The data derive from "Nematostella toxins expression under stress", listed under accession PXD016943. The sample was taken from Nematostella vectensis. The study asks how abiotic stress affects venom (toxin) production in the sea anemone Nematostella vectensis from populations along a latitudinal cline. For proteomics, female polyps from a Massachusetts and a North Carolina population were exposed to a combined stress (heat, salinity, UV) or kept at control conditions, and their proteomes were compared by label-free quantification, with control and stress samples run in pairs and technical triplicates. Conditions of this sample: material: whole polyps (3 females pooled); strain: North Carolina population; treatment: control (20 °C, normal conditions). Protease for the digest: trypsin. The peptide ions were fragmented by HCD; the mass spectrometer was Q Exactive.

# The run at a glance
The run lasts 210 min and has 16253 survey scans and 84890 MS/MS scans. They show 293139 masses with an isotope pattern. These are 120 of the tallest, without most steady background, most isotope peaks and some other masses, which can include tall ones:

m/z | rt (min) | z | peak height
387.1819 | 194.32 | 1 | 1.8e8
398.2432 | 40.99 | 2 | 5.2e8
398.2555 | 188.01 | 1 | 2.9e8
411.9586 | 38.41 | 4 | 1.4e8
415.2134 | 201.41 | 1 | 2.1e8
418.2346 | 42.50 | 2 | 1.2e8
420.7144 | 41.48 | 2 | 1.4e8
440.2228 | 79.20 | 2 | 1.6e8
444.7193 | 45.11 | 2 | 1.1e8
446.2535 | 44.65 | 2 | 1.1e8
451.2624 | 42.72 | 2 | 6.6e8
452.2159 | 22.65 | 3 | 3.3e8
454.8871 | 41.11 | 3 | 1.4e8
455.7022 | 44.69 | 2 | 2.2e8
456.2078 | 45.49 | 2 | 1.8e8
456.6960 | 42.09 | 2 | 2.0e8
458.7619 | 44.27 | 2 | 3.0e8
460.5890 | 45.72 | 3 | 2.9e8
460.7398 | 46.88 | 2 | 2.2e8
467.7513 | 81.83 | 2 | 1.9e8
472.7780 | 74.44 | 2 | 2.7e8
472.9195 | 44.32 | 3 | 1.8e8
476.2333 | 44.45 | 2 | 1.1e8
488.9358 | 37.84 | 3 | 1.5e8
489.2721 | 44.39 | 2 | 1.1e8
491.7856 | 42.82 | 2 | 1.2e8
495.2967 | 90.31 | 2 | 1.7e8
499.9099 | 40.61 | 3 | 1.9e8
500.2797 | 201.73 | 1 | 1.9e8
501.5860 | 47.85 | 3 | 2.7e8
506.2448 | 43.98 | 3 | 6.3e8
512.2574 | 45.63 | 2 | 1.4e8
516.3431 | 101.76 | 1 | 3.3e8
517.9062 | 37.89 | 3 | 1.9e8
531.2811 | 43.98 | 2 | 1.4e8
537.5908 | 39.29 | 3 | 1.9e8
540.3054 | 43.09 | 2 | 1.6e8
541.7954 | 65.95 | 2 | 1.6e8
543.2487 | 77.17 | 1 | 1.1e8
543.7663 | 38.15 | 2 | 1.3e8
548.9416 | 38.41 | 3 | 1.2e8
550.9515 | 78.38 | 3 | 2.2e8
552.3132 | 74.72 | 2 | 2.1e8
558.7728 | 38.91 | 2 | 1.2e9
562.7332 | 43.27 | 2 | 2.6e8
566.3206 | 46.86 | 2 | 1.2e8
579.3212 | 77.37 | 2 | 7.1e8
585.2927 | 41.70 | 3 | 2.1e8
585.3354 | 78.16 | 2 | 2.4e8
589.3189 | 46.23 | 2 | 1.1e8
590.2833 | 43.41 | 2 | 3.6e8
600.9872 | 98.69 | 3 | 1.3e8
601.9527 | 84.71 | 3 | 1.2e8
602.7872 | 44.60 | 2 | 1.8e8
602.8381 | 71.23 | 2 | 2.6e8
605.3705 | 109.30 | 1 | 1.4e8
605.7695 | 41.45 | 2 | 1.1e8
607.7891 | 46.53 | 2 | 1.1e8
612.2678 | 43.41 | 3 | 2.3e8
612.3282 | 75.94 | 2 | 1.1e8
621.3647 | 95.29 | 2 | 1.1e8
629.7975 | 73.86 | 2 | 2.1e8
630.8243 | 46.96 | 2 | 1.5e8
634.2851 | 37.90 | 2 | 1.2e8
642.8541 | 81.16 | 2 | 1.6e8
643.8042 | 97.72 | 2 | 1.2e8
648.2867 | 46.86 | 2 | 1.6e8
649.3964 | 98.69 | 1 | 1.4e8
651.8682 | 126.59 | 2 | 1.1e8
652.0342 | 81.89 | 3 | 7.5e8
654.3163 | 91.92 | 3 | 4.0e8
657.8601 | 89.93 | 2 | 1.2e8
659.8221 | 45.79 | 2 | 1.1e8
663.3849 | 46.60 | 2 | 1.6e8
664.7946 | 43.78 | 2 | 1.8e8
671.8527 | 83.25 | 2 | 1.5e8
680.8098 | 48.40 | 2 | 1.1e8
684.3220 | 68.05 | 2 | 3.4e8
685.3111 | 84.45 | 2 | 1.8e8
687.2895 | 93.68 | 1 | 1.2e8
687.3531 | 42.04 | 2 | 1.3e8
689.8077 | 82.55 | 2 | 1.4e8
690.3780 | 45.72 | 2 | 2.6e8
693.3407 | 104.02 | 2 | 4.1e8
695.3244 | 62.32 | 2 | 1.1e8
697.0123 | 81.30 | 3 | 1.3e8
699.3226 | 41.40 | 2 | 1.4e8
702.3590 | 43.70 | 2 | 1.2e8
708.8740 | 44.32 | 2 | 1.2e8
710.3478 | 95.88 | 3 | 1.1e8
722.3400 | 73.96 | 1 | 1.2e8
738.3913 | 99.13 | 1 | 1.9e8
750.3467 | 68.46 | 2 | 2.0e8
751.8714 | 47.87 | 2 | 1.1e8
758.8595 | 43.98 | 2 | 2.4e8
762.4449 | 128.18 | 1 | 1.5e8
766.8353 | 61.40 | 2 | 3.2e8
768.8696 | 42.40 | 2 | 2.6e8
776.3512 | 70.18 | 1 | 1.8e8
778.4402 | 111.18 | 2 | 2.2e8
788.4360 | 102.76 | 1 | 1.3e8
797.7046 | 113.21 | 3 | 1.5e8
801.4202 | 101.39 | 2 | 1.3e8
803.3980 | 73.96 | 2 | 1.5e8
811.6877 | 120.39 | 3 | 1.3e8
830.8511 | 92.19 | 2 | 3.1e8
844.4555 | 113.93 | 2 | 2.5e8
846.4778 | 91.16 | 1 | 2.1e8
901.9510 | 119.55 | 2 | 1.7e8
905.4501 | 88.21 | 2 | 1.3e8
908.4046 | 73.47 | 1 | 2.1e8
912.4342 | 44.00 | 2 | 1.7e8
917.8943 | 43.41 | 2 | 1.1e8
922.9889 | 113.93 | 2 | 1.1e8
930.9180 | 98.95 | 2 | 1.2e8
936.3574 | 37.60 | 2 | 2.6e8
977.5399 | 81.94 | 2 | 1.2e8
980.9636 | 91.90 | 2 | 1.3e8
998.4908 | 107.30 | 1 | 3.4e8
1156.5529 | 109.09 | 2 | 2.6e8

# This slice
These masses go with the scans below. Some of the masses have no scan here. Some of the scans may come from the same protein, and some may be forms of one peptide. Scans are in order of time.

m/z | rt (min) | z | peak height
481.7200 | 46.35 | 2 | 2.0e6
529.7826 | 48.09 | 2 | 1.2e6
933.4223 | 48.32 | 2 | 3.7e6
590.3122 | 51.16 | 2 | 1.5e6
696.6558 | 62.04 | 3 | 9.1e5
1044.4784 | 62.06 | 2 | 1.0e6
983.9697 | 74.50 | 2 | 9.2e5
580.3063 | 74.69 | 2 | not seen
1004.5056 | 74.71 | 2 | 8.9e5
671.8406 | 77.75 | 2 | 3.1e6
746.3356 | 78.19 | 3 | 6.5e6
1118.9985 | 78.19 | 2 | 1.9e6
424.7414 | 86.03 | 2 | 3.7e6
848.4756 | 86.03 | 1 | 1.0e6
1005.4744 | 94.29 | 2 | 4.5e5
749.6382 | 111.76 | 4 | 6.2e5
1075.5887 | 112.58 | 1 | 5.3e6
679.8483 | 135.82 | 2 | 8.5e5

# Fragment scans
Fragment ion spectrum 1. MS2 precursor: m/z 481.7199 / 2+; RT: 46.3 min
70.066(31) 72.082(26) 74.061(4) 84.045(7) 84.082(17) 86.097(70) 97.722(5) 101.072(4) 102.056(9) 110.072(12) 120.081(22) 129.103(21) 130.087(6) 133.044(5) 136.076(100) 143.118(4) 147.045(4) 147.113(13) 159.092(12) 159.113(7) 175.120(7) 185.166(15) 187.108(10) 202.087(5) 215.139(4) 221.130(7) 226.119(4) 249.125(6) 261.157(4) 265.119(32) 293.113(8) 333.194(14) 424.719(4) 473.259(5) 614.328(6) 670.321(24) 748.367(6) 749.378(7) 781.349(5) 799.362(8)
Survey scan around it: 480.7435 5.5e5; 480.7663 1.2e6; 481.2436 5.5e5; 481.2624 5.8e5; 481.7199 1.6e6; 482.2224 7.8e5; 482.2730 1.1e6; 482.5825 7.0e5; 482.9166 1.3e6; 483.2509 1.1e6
Leading candidate: YESSYWK
Certainty: probable
Next best: none
Explained peaks:
70.066(31) [?] 72.082(26) [?] 74.061(4) [?] 84.045(7) [imm(E-H2O)] 84.082(17) [imm(K-NH3)] 86.097(70) [?] 97.722(5) [?] 101.072(4) [?] 102.056(9) [imm(E)] 110.072(12) [?] 120.081(22) [?] 129.103(21) [y1-H2O] 130.087(6) [y1-NH3] 133.044(5) [?] 136.076(100) [imm(Y)] 143.118(4) [?] 147.045(4) [?] 147.113(13) [y1] 159.092(12) [imm(W)] 159.113(7) [?] 175.120(7) [?] 185.166(15) [?] 187.108(10) [?] 202.087(5) [?] 215.139(4) [?] 221.130(7) [?] 226.119(4) [?] 249.125(6) [?] 261.157(4) [?] 265.119(32) [a2] 293.113(8) [b2] 333.194(14) [y2] 424.719(4) [?] 473.259(5) [?] 614.328(6) [?] 670.321(24) [y5] 748.367(6) [?] 749.378(7) [?] 781.349(5) [y6-H2O] 799.362(8) [y6]

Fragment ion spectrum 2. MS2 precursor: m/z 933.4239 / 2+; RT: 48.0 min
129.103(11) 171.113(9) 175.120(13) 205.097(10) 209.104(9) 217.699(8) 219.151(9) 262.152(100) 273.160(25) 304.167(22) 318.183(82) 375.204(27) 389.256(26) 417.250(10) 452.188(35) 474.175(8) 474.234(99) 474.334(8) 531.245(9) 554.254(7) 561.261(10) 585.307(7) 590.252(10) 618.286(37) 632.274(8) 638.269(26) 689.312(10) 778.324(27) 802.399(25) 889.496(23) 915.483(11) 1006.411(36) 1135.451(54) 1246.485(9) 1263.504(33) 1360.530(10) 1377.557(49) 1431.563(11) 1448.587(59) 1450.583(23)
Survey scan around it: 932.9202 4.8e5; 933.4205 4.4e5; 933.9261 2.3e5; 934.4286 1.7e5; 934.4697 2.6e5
Leading candidate: IGFVANQENDC(cam)GSPDSR
Certainty: probable
Next best: none
Explained peaks:
129.103(11) [?] 171.113(9) [b2] 175.120(13) [y1] 205.097(10) [int(GF)] 209.104(9) [?] 217.699(8) [?] 219.151(9) [?] 262.152(100) [y2] 273.160(25) [?] 304.167(22) [int(GFV)] 318.183(82) [b3] 375.204(27) [int(GFVA)] 389.256(26) [a4] 417.250(10) [b4] 452.188(35) [?] 474.175(8) [?] 474.234(99) [y4] 474.334(8) [?] 531.245(9) [?] 554.254(7) [?] 561.261(10) [y5] 585.307(7) [b6-NH3] 590.252(10) [?] 618.286(37) [y6] 632.274(8) [?] 638.269(26) [?] 689.312(10) [?] 778.324(27) [y7] 802.399(25) [?] 889.496(23) [?] 915.483(11) [?] 1006.411(36) [?] 1135.451(54) [?] 1246.485(9) [y11-H2O] 1263.504(33) [?] 1360.530(10) [y12-H2O] 1377.557(49) [?] 1431.563(11) [y13-H2O] 1448.587(59) [?] 1450.583(23) [?]

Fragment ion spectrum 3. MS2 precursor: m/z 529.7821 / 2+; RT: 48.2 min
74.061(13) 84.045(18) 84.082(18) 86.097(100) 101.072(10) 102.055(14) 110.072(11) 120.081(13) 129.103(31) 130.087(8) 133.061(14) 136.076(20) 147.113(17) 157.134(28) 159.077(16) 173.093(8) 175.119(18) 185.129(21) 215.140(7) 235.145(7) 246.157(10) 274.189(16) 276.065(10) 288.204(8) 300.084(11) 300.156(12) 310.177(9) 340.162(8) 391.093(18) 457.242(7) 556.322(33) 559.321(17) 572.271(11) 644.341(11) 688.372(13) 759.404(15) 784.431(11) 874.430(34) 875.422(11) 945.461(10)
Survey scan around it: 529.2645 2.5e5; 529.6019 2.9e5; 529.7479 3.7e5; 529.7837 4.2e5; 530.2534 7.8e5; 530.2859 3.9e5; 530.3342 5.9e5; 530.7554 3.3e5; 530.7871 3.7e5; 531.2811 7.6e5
Leading candidate: LADAEGDVLR
Certainty: secure
Next best: none
Explained peaks:
74.061(13) [?] 84.045(18) [imm(E-H2O)] 84.082(18) [?] 86.097(100) [imm(L/I)] 101.072(10) [?] 102.055(14) [imm(E)] 110.072(11) [?] 120.081(13) [?] 129.103(31) [?] 130.087(8) [?] 133.061(14) [?] 136.076(20) [?] 147.113(17) [?] 157.134(28) [a2] 159.077(16) [?] 173.093(8) [?] 175.119(18) [y1] 185.129(21) [b2] 215.140(7) [?] 235.145(7) [?] 246.157(10) [?] 274.189(16) [?] 276.065(10) [?] 288.204(8) [y2] 300.084(11) [?] 300.156(12) [b3] 310.177(9) [?] 340.162(8) [?] 391.093(18) [?] 457.242(7) [?] 556.322(33) [?] 559.321(17) [y5] 572.271(11) [?] 644.341(11) [?] 688.372(13) [y6] 759.404(15) [y7] 784.431(11) [?] 874.430(34) [y8] 875.422(11) [?] 945.461(10) [y9]

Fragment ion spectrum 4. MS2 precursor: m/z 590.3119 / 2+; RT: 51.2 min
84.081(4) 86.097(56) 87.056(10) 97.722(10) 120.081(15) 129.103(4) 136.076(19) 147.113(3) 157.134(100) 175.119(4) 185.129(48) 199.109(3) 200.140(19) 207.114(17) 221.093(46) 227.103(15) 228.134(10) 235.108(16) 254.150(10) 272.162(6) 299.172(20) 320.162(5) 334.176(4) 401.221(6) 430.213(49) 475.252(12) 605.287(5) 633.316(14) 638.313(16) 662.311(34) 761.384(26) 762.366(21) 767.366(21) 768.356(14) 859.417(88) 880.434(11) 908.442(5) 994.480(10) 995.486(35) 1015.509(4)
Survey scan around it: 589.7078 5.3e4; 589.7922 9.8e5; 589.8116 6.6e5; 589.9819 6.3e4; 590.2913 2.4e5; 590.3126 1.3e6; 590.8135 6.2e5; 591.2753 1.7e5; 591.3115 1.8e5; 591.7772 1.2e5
Leading candidate: AISFVGSDQAGK
Certainty: probable
Next best: none
Explained peaks:
84.081(4) [imm(K-NH3)] 86.097(56) [imm(L/I)] 87.056(10) [?] 97.722(10) [?] 120.081(15) [imm(F)] 129.103(4) [y1-H2O] 136.076(19) [?] 147.113(3) [y1] 157.134(100) [a2] 175.119(4) [?] 185.129(48) [b2] 199.109(3) [?] 200.140(19) [?] 207.114(17) [int(SF-CO)] 221.093(46) [?] 227.103(15) [?] 228.134(10) [?] 235.108(16) [int(SF)] 254.150(10) [b3-H2O] 272.162(6) [b3] 299.172(20) [?] 320.162(5) [?] 334.176(4) [int(SFV)] 401.221(6) [b4-H2O] 430.213(49) [?] 475.252(12) [?] 605.287(5) [y6] 633.316(14) [?] 638.313(16) [?] 662.311(34) [y7] 761.384(26) [y8] 762.366(21) [?] 767.366(21) [?] 768.356(14) [?] 859.417(88) [?] 880.434(11) [?] 908.442(5) [y9] 994.480(10) [?] 995.486(35) [y10] 1015.509(4) [?]

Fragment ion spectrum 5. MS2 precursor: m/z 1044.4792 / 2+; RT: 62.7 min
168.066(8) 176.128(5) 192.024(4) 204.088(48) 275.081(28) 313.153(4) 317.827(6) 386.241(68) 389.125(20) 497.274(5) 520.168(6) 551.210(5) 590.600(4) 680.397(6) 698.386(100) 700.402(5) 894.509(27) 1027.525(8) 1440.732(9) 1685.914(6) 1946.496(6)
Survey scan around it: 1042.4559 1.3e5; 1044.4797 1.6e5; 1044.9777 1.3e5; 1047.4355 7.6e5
Leading candidate: NC(cam)NMQGFNNNPVPSQPAAK
Certainty: probable
Next best: none
Explained peaks:
168.066(8) [?] 176.128(5) [?] 192.024(4) [?] 204.088(48) [?] 275.081(28) [b2] 313.153(4) [int(PSQ)] 317.827(6) [?] 386.241(68) [y4] 389.125(20) [b3] 497.274(5) [y5-NH3] 520.168(6) [b4] 551.210(5) [?] 590.600(4) [?] 680.397(6) [?] 698.386(100) [y7] 700.402(5) [?] 894.509(27) [y9] 1027.525(8) [?] 1440.732(9) [y14] 1685.914(6) [?] 1946.496(6) [?]

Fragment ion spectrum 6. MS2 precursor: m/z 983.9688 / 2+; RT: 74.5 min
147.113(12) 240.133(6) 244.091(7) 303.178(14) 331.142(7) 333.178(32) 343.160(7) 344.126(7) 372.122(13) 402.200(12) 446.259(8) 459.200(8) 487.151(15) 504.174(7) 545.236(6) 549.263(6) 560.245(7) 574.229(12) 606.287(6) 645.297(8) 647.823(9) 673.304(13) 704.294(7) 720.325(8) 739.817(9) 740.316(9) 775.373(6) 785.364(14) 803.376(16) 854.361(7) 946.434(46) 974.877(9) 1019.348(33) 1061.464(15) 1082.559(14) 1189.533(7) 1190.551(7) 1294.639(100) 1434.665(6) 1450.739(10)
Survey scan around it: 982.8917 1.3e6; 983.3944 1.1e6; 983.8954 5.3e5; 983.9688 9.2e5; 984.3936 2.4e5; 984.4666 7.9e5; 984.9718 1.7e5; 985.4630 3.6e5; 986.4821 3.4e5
Leading candidate: MAQDAGVPDGVVNC(cam)IHGAR
Certainty: probable
Next best: none
Explained peaks:
147.113(12) [?] 240.133(6) [?] 244.091(7) [?] 303.178(14) [y3] 331.142(7) [b3] 333.178(32) [?] 343.160(7) [?] 344.126(7) [?] 372.122(13) [?] 402.200(12) [?] 446.259(8) [?] 459.200(8) [?] 487.151(15) [?] 504.174(7) [?] 545.236(6) [?] 549.263(6) [?] 560.245(7) [?] 574.229(12) [b6] 606.287(6) [?] 645.297(8) [?] 647.823(9) [y12^2] 673.304(13) [b7] 704.294(7) [?] 720.325(8) [?] 739.817(9) [?] 740.316(9) [?] 775.373(6) [?] 785.364(14) [?] 803.376(16) [?] 854.361(7) [?] 946.434(46) [?] 974.877(9) [?] 1019.348(33) [?] 1061.464(15) [?] 1082.559(14) [y10] 1189.533(7) [?] 1190.551(7) [?] 1294.639(100) [y12] 1434.665(6) [?] 1450.739(10) [y14]

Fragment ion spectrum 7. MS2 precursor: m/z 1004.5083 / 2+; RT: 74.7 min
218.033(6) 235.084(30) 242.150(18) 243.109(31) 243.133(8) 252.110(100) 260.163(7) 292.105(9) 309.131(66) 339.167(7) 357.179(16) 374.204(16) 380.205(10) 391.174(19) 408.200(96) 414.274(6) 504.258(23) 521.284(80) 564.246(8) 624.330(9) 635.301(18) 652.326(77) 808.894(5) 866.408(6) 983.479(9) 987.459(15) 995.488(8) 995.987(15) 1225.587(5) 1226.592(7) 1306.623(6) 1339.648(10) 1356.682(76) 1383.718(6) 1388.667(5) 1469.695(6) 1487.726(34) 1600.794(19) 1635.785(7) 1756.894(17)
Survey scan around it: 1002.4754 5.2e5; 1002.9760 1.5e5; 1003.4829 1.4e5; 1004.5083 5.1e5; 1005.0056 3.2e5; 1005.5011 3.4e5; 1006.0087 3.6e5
Leading candidate: NHGVIMPDANKENTINQL
Certainty: probable
Next best: none
Explained peaks:
218.033(6) [?] 235.084(30) [b2-NH3] 242.150(18) [y2-H2O] 243.109(31) [int(NQ)] 243.133(8) [y2-NH3] 252.110(100) [b2] 260.163(7) [y2] 292.105(9) [b3-NH3] 309.131(66) [b3] 339.167(7) [?] 357.179(16) [y3-NH3] 374.204(16) [y3] 380.205(10) [a4] 391.174(19) [b4-NH3] 408.200(96) [b4] 414.274(6) [?] 504.258(23) [b5-NH3] 521.284(80) [b5] 564.246(8) [?] 624.330(9) [a6] 635.301(18) [b6-NH3] 652.326(77) [b6] 808.894(5) [b15-H2O^2] 866.408(6) [b16-NH3^2] 983.479(9) [?] 987.459(15) [?] 995.488(8) [parent-H2O^2] 995.987(15) [parent-NH3^2] 1225.587(5) [?] 1226.592(7) [?] 1306.623(6) [b12] 1339.648(10) [y12-NH3] 1356.682(76) [y12] 1383.718(6) [?] 1388.667(5) [?] 1469.695(6) [?] 1487.726(34) [y13] 1600.794(19) [y14] 1635.785(7) [?] 1756.894(17) [y16]

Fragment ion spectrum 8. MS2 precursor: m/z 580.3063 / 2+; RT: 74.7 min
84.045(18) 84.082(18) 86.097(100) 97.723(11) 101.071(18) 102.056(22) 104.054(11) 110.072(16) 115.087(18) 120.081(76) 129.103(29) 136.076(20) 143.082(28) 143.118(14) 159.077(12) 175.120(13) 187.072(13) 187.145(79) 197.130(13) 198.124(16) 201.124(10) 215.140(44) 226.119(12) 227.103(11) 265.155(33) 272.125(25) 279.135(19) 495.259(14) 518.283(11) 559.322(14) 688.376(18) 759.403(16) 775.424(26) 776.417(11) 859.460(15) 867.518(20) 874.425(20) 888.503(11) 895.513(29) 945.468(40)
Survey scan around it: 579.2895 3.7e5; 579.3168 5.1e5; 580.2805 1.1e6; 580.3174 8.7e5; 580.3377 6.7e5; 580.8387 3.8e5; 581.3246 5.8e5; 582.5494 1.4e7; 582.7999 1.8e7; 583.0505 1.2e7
Against scan 3, this peptide measures about 101.05 Da heavier. Recurring here: that scan's y1, y5, y7, y8 and y9.
Leading candidate: TLADAEGDVLR
Certainty: secure
Next best: none
Explained peaks:
84.045(18) [imm(E-H2O)] 84.082(18) [?] 86.097(100) [imm(L/I)] 97.723(11) [?] 101.071(18) [?] 102.056(22) [imm(E)] 104.054(11) [?] 110.072(16) [?] 115.087(18) [?] 120.081(76) [?] 129.103(29) [?] 136.076(20) [?] 143.082(28) [?] 143.118(14) [?] 159.077(12) [?] 175.120(13) [y1] 187.072(13) [?] 187.145(79) [a2] 197.130(13) [b2-H2O] 198.124(16) [?] 201.124(10) [?] 215.140(44) [b2] 226.119(12) [?] 227.103(11) [?] 265.155(33) [?] 272.125(25) [int(GDV)] 279.135(19) [?] 495.259(14) [?] 518.283(11) [?] 559.322(14) [y5] 688.376(18) [?] 759.403(16) [y7] 775.424(26) [?] 776.417(11) [?] 859.460(15) [?] 867.518(20) [?] 874.425(20) [y8] 888.503(11) [?] 895.513(29) [?] 945.468(40) [y9]

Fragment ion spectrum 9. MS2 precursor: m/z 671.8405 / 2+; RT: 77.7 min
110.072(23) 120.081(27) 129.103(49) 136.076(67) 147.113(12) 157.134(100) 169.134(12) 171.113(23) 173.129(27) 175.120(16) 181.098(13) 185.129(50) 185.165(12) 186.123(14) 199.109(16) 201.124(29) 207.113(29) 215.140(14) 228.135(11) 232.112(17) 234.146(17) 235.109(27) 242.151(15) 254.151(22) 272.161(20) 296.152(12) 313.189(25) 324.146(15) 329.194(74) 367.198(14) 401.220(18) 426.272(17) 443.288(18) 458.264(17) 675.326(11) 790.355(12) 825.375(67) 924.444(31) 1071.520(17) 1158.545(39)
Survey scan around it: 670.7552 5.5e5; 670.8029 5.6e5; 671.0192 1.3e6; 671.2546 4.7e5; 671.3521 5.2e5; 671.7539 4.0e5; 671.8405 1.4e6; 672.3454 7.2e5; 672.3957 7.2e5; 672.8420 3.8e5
Compared with scan 4, this peptide measures about 163.06 Da heavier. Recurring here: scan 4's b2 and b3. Shifted by that mass: that scan's y7 to 825.375 (y8 here), y8 to 924.444 (y9 here), y9 to 1071.520 (y10 here), y10 to 1158.545 (y11 here).
Leading candidate: AISFVGSDQAGKY
Certainty: probable
Next best: none
Explained peaks:
110.072(23) [?] 120.081(27) [imm(F)] 129.103(49) [?] 136.076(67) [imm(Y)] 147.113(12) [?] 157.134(100) [a2] 169.134(12) [?] 171.113(23) [?] 173.129(27) [int(IS-CO)] 175.120(16) [?] 181.098(13) [?] 185.129(50) [b2] 185.165(12) [?] 186.123(14) [int(GK)] 199.109(16) [?] 201.124(29) [int(IS)] 207.113(29) [int(SF-CO)] 215.140(14) [?] 228.135(11) [?] 232.112(17) [?] 234.146(17) [?] 235.109(27) [int(SF)] 242.151(15) [?] 254.151(22) [b3-H2O] 272.161(20) [b3] 296.152(12) [?] 313.189(25) [?] 324.146(15) [?] 329.194(74) [?] 367.198(14) [y3] 401.220(18) [b4-H2O] 426.272(17) [?] 443.288(18) [?] 458.264(17) [?] 675.326(11) [?] 790.355(12) [?] 825.375(67) [y8] 924.444(31) [y9] 1071.520(17) [y10] 1158.545(39) [y11]

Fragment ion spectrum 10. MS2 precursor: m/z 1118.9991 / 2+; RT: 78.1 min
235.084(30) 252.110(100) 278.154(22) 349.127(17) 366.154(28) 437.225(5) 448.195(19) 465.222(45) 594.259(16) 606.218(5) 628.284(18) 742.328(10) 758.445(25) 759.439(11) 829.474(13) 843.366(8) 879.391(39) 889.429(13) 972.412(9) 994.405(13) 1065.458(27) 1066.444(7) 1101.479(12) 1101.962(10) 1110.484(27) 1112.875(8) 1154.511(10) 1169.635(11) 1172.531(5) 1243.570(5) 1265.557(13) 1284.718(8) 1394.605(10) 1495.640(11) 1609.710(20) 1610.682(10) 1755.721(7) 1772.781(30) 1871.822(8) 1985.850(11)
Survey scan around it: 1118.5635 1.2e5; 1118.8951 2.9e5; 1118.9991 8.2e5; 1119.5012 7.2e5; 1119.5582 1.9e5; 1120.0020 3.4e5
Leading candidate: NHNVYNTESIADGLDNSDMK
Certainty: secure
Next best: none
Explained peaks:
235.084(30) [b2-NH3] 252.110(100) [b2] 278.154(22) [y2] 349.127(17) [b3-NH3] 366.154(28) [b3] 437.225(5) [a4] 448.195(19) [b4-NH3] 465.222(45) [b4] 594.259(16) [y5] 606.218(5) [?] 628.284(18) [b5] 742.328(10) [b6] 758.445(25) [?] 759.439(11) [?] 829.474(13) [?] 843.366(8) [b7] 879.391(39) [y8] 889.429(13) [?] 972.412(9) [b8] 994.405(13) [y9] 1065.458(27) [y10] 1066.444(7) [?] 1101.479(12) [?] 1101.962(10) [?] 1110.484(27) [parent-NH3^2] 1112.875(8) [?] 1154.511(10) [b10-H2O] 1169.635(11) [?] 1172.531(5) [b10] 1243.570(5) [b11] 1265.557(13) [y12] 1284.718(8) [?] 1394.605(10) [y13] 1495.640(11) [y14] 1609.710(20) [y15] 1610.682(10) [?] 1755.721(7) [y16-NH3] 1772.781(30) [y16] 1871.822(8) [y17] 1985.850(11) [y18]

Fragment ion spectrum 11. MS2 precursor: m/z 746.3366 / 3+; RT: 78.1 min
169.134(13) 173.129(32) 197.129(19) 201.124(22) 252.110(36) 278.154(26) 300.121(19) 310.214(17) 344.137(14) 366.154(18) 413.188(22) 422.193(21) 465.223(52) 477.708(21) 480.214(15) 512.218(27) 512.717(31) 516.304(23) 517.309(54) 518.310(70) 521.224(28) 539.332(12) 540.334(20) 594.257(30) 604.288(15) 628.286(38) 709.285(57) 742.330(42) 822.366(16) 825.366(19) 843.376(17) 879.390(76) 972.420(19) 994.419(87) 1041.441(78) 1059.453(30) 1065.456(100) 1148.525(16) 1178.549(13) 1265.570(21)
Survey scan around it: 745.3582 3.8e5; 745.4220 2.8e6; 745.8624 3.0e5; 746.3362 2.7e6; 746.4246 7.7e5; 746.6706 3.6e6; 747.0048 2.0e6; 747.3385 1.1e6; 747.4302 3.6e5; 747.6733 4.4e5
Same neutral mass as scan 10, in a different charge state and at about the same time. Recurring here: that scan's b7, b8, y2, y5, y8, y9, y10 and y12.
Leading candidate: NHNVYNTESIADGLDNSDMK
Certainty: secure
Next best: none
Explained peaks:
169.134(13) [?] 173.129(32) [int(SI-CO)] 197.129(19) [?] 201.124(22) [int(SI)] 252.110(36) [b2] 278.154(26) [y2] 300.121(19) [?] 310.214(17) [?] 344.137(14) [?] 366.154(18) [b3] 413.188(22) [b7-H2O^2] 422.193(21) [b7^2] 465.223(52) [b4] 477.708(21) [b8-H2O^2] 480.214(15) [y4] 512.218(27) [?] 512.717(31) [?] 516.304(23) [?] 517.309(54) [?] 518.310(70) [?] 521.224(28) [b9-H2O^2] 539.332(12) [?] 540.334(20) [?] 594.257(30) [y5] 604.288(15) [?] 628.286(38) [b5] 709.285(57) [y6] 742.330(42) [b6] 822.366(16) [y7] 825.366(19) [b7-H2O] 843.376(17) [b7] 879.390(76) [y8] 972.420(19) [b8] 994.419(87) [y9] 1041.441(78) [b9-H2O] 1059.453(30) [b9] 1065.456(100) [y10] 1148.525(16) [?] 1178.549(13) [y11] 1265.570(21) [y12]

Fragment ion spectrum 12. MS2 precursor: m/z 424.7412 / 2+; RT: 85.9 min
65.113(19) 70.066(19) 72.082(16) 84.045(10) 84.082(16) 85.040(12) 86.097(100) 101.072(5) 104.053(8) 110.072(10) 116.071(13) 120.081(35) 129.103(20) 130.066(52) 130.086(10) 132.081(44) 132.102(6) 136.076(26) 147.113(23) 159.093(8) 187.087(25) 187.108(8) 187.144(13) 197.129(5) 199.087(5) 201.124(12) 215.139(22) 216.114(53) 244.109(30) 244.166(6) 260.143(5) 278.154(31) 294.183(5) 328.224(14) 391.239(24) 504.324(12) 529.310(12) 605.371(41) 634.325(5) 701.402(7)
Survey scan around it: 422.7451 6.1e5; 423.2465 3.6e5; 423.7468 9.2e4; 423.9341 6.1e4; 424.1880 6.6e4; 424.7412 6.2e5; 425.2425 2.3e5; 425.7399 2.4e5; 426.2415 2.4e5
Leading candidate: GWTIIMK
Certainty: secure
Next best: none
Explained peaks:
65.113(19) [?] 70.066(19) [?] 72.082(16) [?] 84.045(10) [?] 84.082(16) [imm(K-NH3)] 85.040(12) [?] 86.097(100) [imm(L/I)] 101.072(5) [?] 104.053(8) [imm(M)] 110.072(10) [?] 116.071(13) [?] 120.081(35) [?] 129.103(20) [y1-H2O] 130.066(52) [?] 130.086(10) [y1-NH3] 132.081(44) [?] 132.102(6) [?] 136.076(26) [?] 147.113(23) [y1] 159.093(8) [imm(W)] 187.087(25) [?] 187.108(8) [?] 187.144(13) [int(TI-CO)] 197.129(5) [int(TI-H2O)] 199.087(5) [?] 201.124(12) [?] 215.139(22) [int(TI)] 216.114(53) [a2] 244.109(30) [b2] 244.166(6) [?] 260.143(5) [y2-H2O] 278.154(31) [y2] 294.183(5) [y5-H2O^2] 328.224(14) [int(TII)] 391.239(24) [y3] 504.324(12) [y4] 529.310(12) [?] 605.371(41) [y5] 634.325(5) [?] 701.402(7) [?]

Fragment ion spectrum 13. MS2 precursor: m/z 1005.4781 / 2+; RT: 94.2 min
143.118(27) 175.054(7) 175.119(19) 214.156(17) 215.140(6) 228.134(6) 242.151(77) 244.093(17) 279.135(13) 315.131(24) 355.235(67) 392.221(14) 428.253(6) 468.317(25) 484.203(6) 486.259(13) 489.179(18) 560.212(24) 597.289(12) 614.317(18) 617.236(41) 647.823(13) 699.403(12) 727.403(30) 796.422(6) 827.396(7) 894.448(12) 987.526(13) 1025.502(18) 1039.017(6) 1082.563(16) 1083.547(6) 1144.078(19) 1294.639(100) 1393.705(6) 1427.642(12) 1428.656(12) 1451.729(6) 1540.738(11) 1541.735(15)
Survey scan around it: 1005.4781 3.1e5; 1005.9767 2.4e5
Leading candidate: (carb)-MAQDAGVPDGVVNC(cam)IHGAR
Certainty: uncertain
Next best: none
Explained peaks:
143.118(27) [?] 175.054(7) [b1] 175.119(19) [y1] 214.156(17) [?] 215.140(6) [?] 228.134(6) [int(AGV)] 242.151(77) [?] 244.093(17) [int(DAG)] 279.135(13) [?] 315.131(24) [int(AQD)] 355.235(67) [?] 392.221(14) [?] 428.253(6) [?] 468.317(25) [?] 484.203(6) [?] 486.259(13) [?] 489.179(18) [b4] 560.212(24) [b5] 597.289(12) [?] 614.317(18) [?] 617.236(41) [b6] 647.823(13) [y12^2] 699.403(12) [?] 727.403(30) [?] 796.422(6) [?] 827.396(7) [y7] 894.448(12) [?] 987.526(13) [?] 1025.502(18) [?] 1039.017(6) [?] 1082.563(16) [y10] 1083.547(6) [?] 1144.078(19) [?] 1294.639(100) [y12] 1393.705(6) [y13] 1427.642(12) [?] 1428.656(12) [?] 1451.729(6) [?] 1540.738(11) [?] 1541.735(15) [?]

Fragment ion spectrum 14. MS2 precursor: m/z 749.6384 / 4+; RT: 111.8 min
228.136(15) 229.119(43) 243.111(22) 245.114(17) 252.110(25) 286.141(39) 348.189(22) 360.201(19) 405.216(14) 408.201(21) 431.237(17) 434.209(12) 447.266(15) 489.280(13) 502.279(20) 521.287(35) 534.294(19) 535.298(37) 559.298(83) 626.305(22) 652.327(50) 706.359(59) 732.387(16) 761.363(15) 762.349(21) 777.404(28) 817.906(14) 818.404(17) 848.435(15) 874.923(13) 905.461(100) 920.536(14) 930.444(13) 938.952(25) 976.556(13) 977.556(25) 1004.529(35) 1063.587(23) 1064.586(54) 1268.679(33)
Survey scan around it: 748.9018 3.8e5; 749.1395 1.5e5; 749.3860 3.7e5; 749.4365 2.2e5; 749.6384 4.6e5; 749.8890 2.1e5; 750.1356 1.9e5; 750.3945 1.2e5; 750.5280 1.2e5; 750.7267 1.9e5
Leading candidate: NHGVIMPDANKENTINQLVGAAFGAAGQR at M+2
Certainty: secure
Next best: none
Explained peaks:
228.136(15) [int(IN)] 229.119(43) [?] 243.111(22) [int(NQ)] 245.114(17) [?] 252.110(25) [b2] 286.141(39) [?] 348.189(22) [?] 360.201(19) [y3] 405.216(14) [?] 408.201(21) [b4] 431.237(17) [y4] 434.209(12) [?] 447.266(15) [?] 489.280(13) [?] 502.279(20) [y5] 521.287(35) [b5] 534.294(19) [?] 535.298(37) [?] 559.298(83) [y6] 626.305(22) [b17^3] 652.327(50) [b6] 706.359(59) [y7] 732.387(16) [?] 761.363(15) [b14^2] 762.349(21) [?] 777.404(28) [y8] 817.906(14) [b15^2] 818.404(17) [b15^2 13C] 848.435(15) [y9] 874.923(13) [b16^2] 905.461(100) [y10] 920.536(14) [?] 930.444(13) [b17-NH3^2] 938.952(25) [b17^2] 976.556(13) [?] 977.556(25) [?] 1004.529(35) [y11] 1063.587(23) [?] 1064.586(54) [?] 1268.679(33) [?]

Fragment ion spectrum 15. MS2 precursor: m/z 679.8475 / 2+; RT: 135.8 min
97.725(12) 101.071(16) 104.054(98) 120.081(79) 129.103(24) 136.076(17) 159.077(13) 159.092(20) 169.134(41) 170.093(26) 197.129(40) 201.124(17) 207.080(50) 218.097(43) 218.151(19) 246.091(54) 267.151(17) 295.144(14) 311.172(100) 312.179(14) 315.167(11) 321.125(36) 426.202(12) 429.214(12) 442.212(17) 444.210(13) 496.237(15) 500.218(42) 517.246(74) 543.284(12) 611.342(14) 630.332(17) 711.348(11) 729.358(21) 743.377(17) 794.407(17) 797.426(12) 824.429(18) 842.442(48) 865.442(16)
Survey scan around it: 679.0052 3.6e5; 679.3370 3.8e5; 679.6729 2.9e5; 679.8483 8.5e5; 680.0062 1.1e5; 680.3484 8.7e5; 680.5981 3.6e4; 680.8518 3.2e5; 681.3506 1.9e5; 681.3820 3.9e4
Leading candidate: VGGSLEWLPVNMG
Certainty: probable
Next best: none
Explained peaks:
97.725(12) [?] 101.071(16) [?] 104.054(98) [imm(M)] 120.081(79) [?] 129.103(24) [a2] 136.076(17) [?] 159.077(13) [?] 159.092(20) [imm(W)] 169.134(41) [int(PV-CO)] 170.093(26) [?] 197.129(40) [int(PV)] 201.124(17) [int(SL)] 207.080(50) [y2] 218.097(43) [int(NM-CO)] 218.151(19) [?] 246.091(54) [int(NM)] 267.151(17) [?] 295.144(14) [?] 311.172(100) [int(PVN)] 312.179(14) [?] 315.167(11) [int(GGSL)] 321.125(36) [y3] 426.202(12) [?] 429.214(12) [int(LEW)] 442.212(17) [int(PVNM)] 444.210(13) [?] 496.237(15) [?] 500.218(42) [y5-NH3] 517.246(74) [y5] 543.284(12) [b6] 611.342(14) [?] 630.332(17) [y6] 711.348(11) [b7-H2O] 729.358(21) [b7] 743.377(17) [?] 794.407(17) [?] 797.426(12) [?] 824.429(18) [b8-H2O] 842.442(48) [b8] 865.442(16) [?]

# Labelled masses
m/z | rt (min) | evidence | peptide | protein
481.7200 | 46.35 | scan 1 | YESSYWK | Fibrinogen C-terminal domain-containing protein (A7T1U4)
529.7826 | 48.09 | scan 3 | LADAEGDVLR | methylmalonate-semialdehyde dehydrogenase (CoA acylating) (A7RGP1)
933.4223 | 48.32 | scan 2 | IGFVANQENDC(cam)GSPDSR | Fibrinogen C-terminal domain-containing protein (A7T1U4)
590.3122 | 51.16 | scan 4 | AISFVGSDQAGK | methylmalonate-semialdehyde dehydrogenase (CoA acylating) (A7RGP1)
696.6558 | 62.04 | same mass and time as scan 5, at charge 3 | NC(cam)NMQGFNNNPVPSQPAAK | Fibrinogen C-terminal domain-containing protein (A7T1U4)
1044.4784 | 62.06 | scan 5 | NC(cam)NMQGFNNNPVPSQPAAK | Fibrinogen C-terminal domain-containing protein (A7T1U4)
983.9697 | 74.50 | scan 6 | MAQDAGVPDGVVNC(cam)IHGAR | methylmalonate-semialdehyde dehydrogenase (CoA acylating) (A7RGP1)
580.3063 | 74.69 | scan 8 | TLADAEGDVLR | methylmalonate-semialdehyde dehydrogenase (CoA acylating) (A7RGP1)
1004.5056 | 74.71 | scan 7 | NHGVIMPDANKENTINQL | methylmalonate-semialdehyde dehydrogenase (CoA acylating) (A7RGP1)
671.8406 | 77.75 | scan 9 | AISFVGSDQAGKY | methylmalonate-semialdehyde dehydrogenase (CoA acylating) (A7RGP1)
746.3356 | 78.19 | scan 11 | NHNVYNTESIADGLDNSDMK | Fibrinogen C-terminal domain-containing protein (A7T1U4)
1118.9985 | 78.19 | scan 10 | NHNVYNTESIADGLDNSDMK | Fibrinogen C-terminal domain-containing protein (A7T1U4)
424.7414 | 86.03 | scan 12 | GWTIIMK | Fibrinogen C-terminal domain-containing protein (A7T1U4)
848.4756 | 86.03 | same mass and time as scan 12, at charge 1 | GWTIIMK | Fibrinogen C-terminal domain-containing protein (A7T1U4)
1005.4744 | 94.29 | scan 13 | (carb)-MAQDAGVPDGVVNC(cam)IHGAR (only a guess) | methylmalonate-semialdehyde dehydrogenase (CoA acylating) (A7RGP1), if the peptide is right
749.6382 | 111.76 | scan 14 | NHGVIMPDANKENTINQLVGAAFGAAGQR at M+2 | methylmalonate-semialdehyde dehydrogenase (CoA acylating) (A7RGP1)
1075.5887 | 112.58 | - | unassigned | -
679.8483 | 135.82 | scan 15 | VGGSLEWLPVNMG | Fibrinogen C-terminal domain-containing protein (A7T1U4)

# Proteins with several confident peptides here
- Scans 1, 2, 5, 10, 11, 12 and 15: 6 peptides of Fibrinogen C-terminal domain-containing protein (NEMVEDRAFT_v1g248548, A7T1U4). These scans cover residues 419-425, 435-461, 479-491, 528-546 and 549-565 of its 606 residues.
- Scans 3, 4, 6, 7, 8, 9 and 14: 7 peptides of methylmalonate-semialdehyde dehydrogenase (CoA acylating) (NEMVEDRAFT_v1g177644, A7RGP1). These scans cover residues 126-136, 220-238, 252-264 and 284-312 of its 530 residues. Scan 13 may belong here too.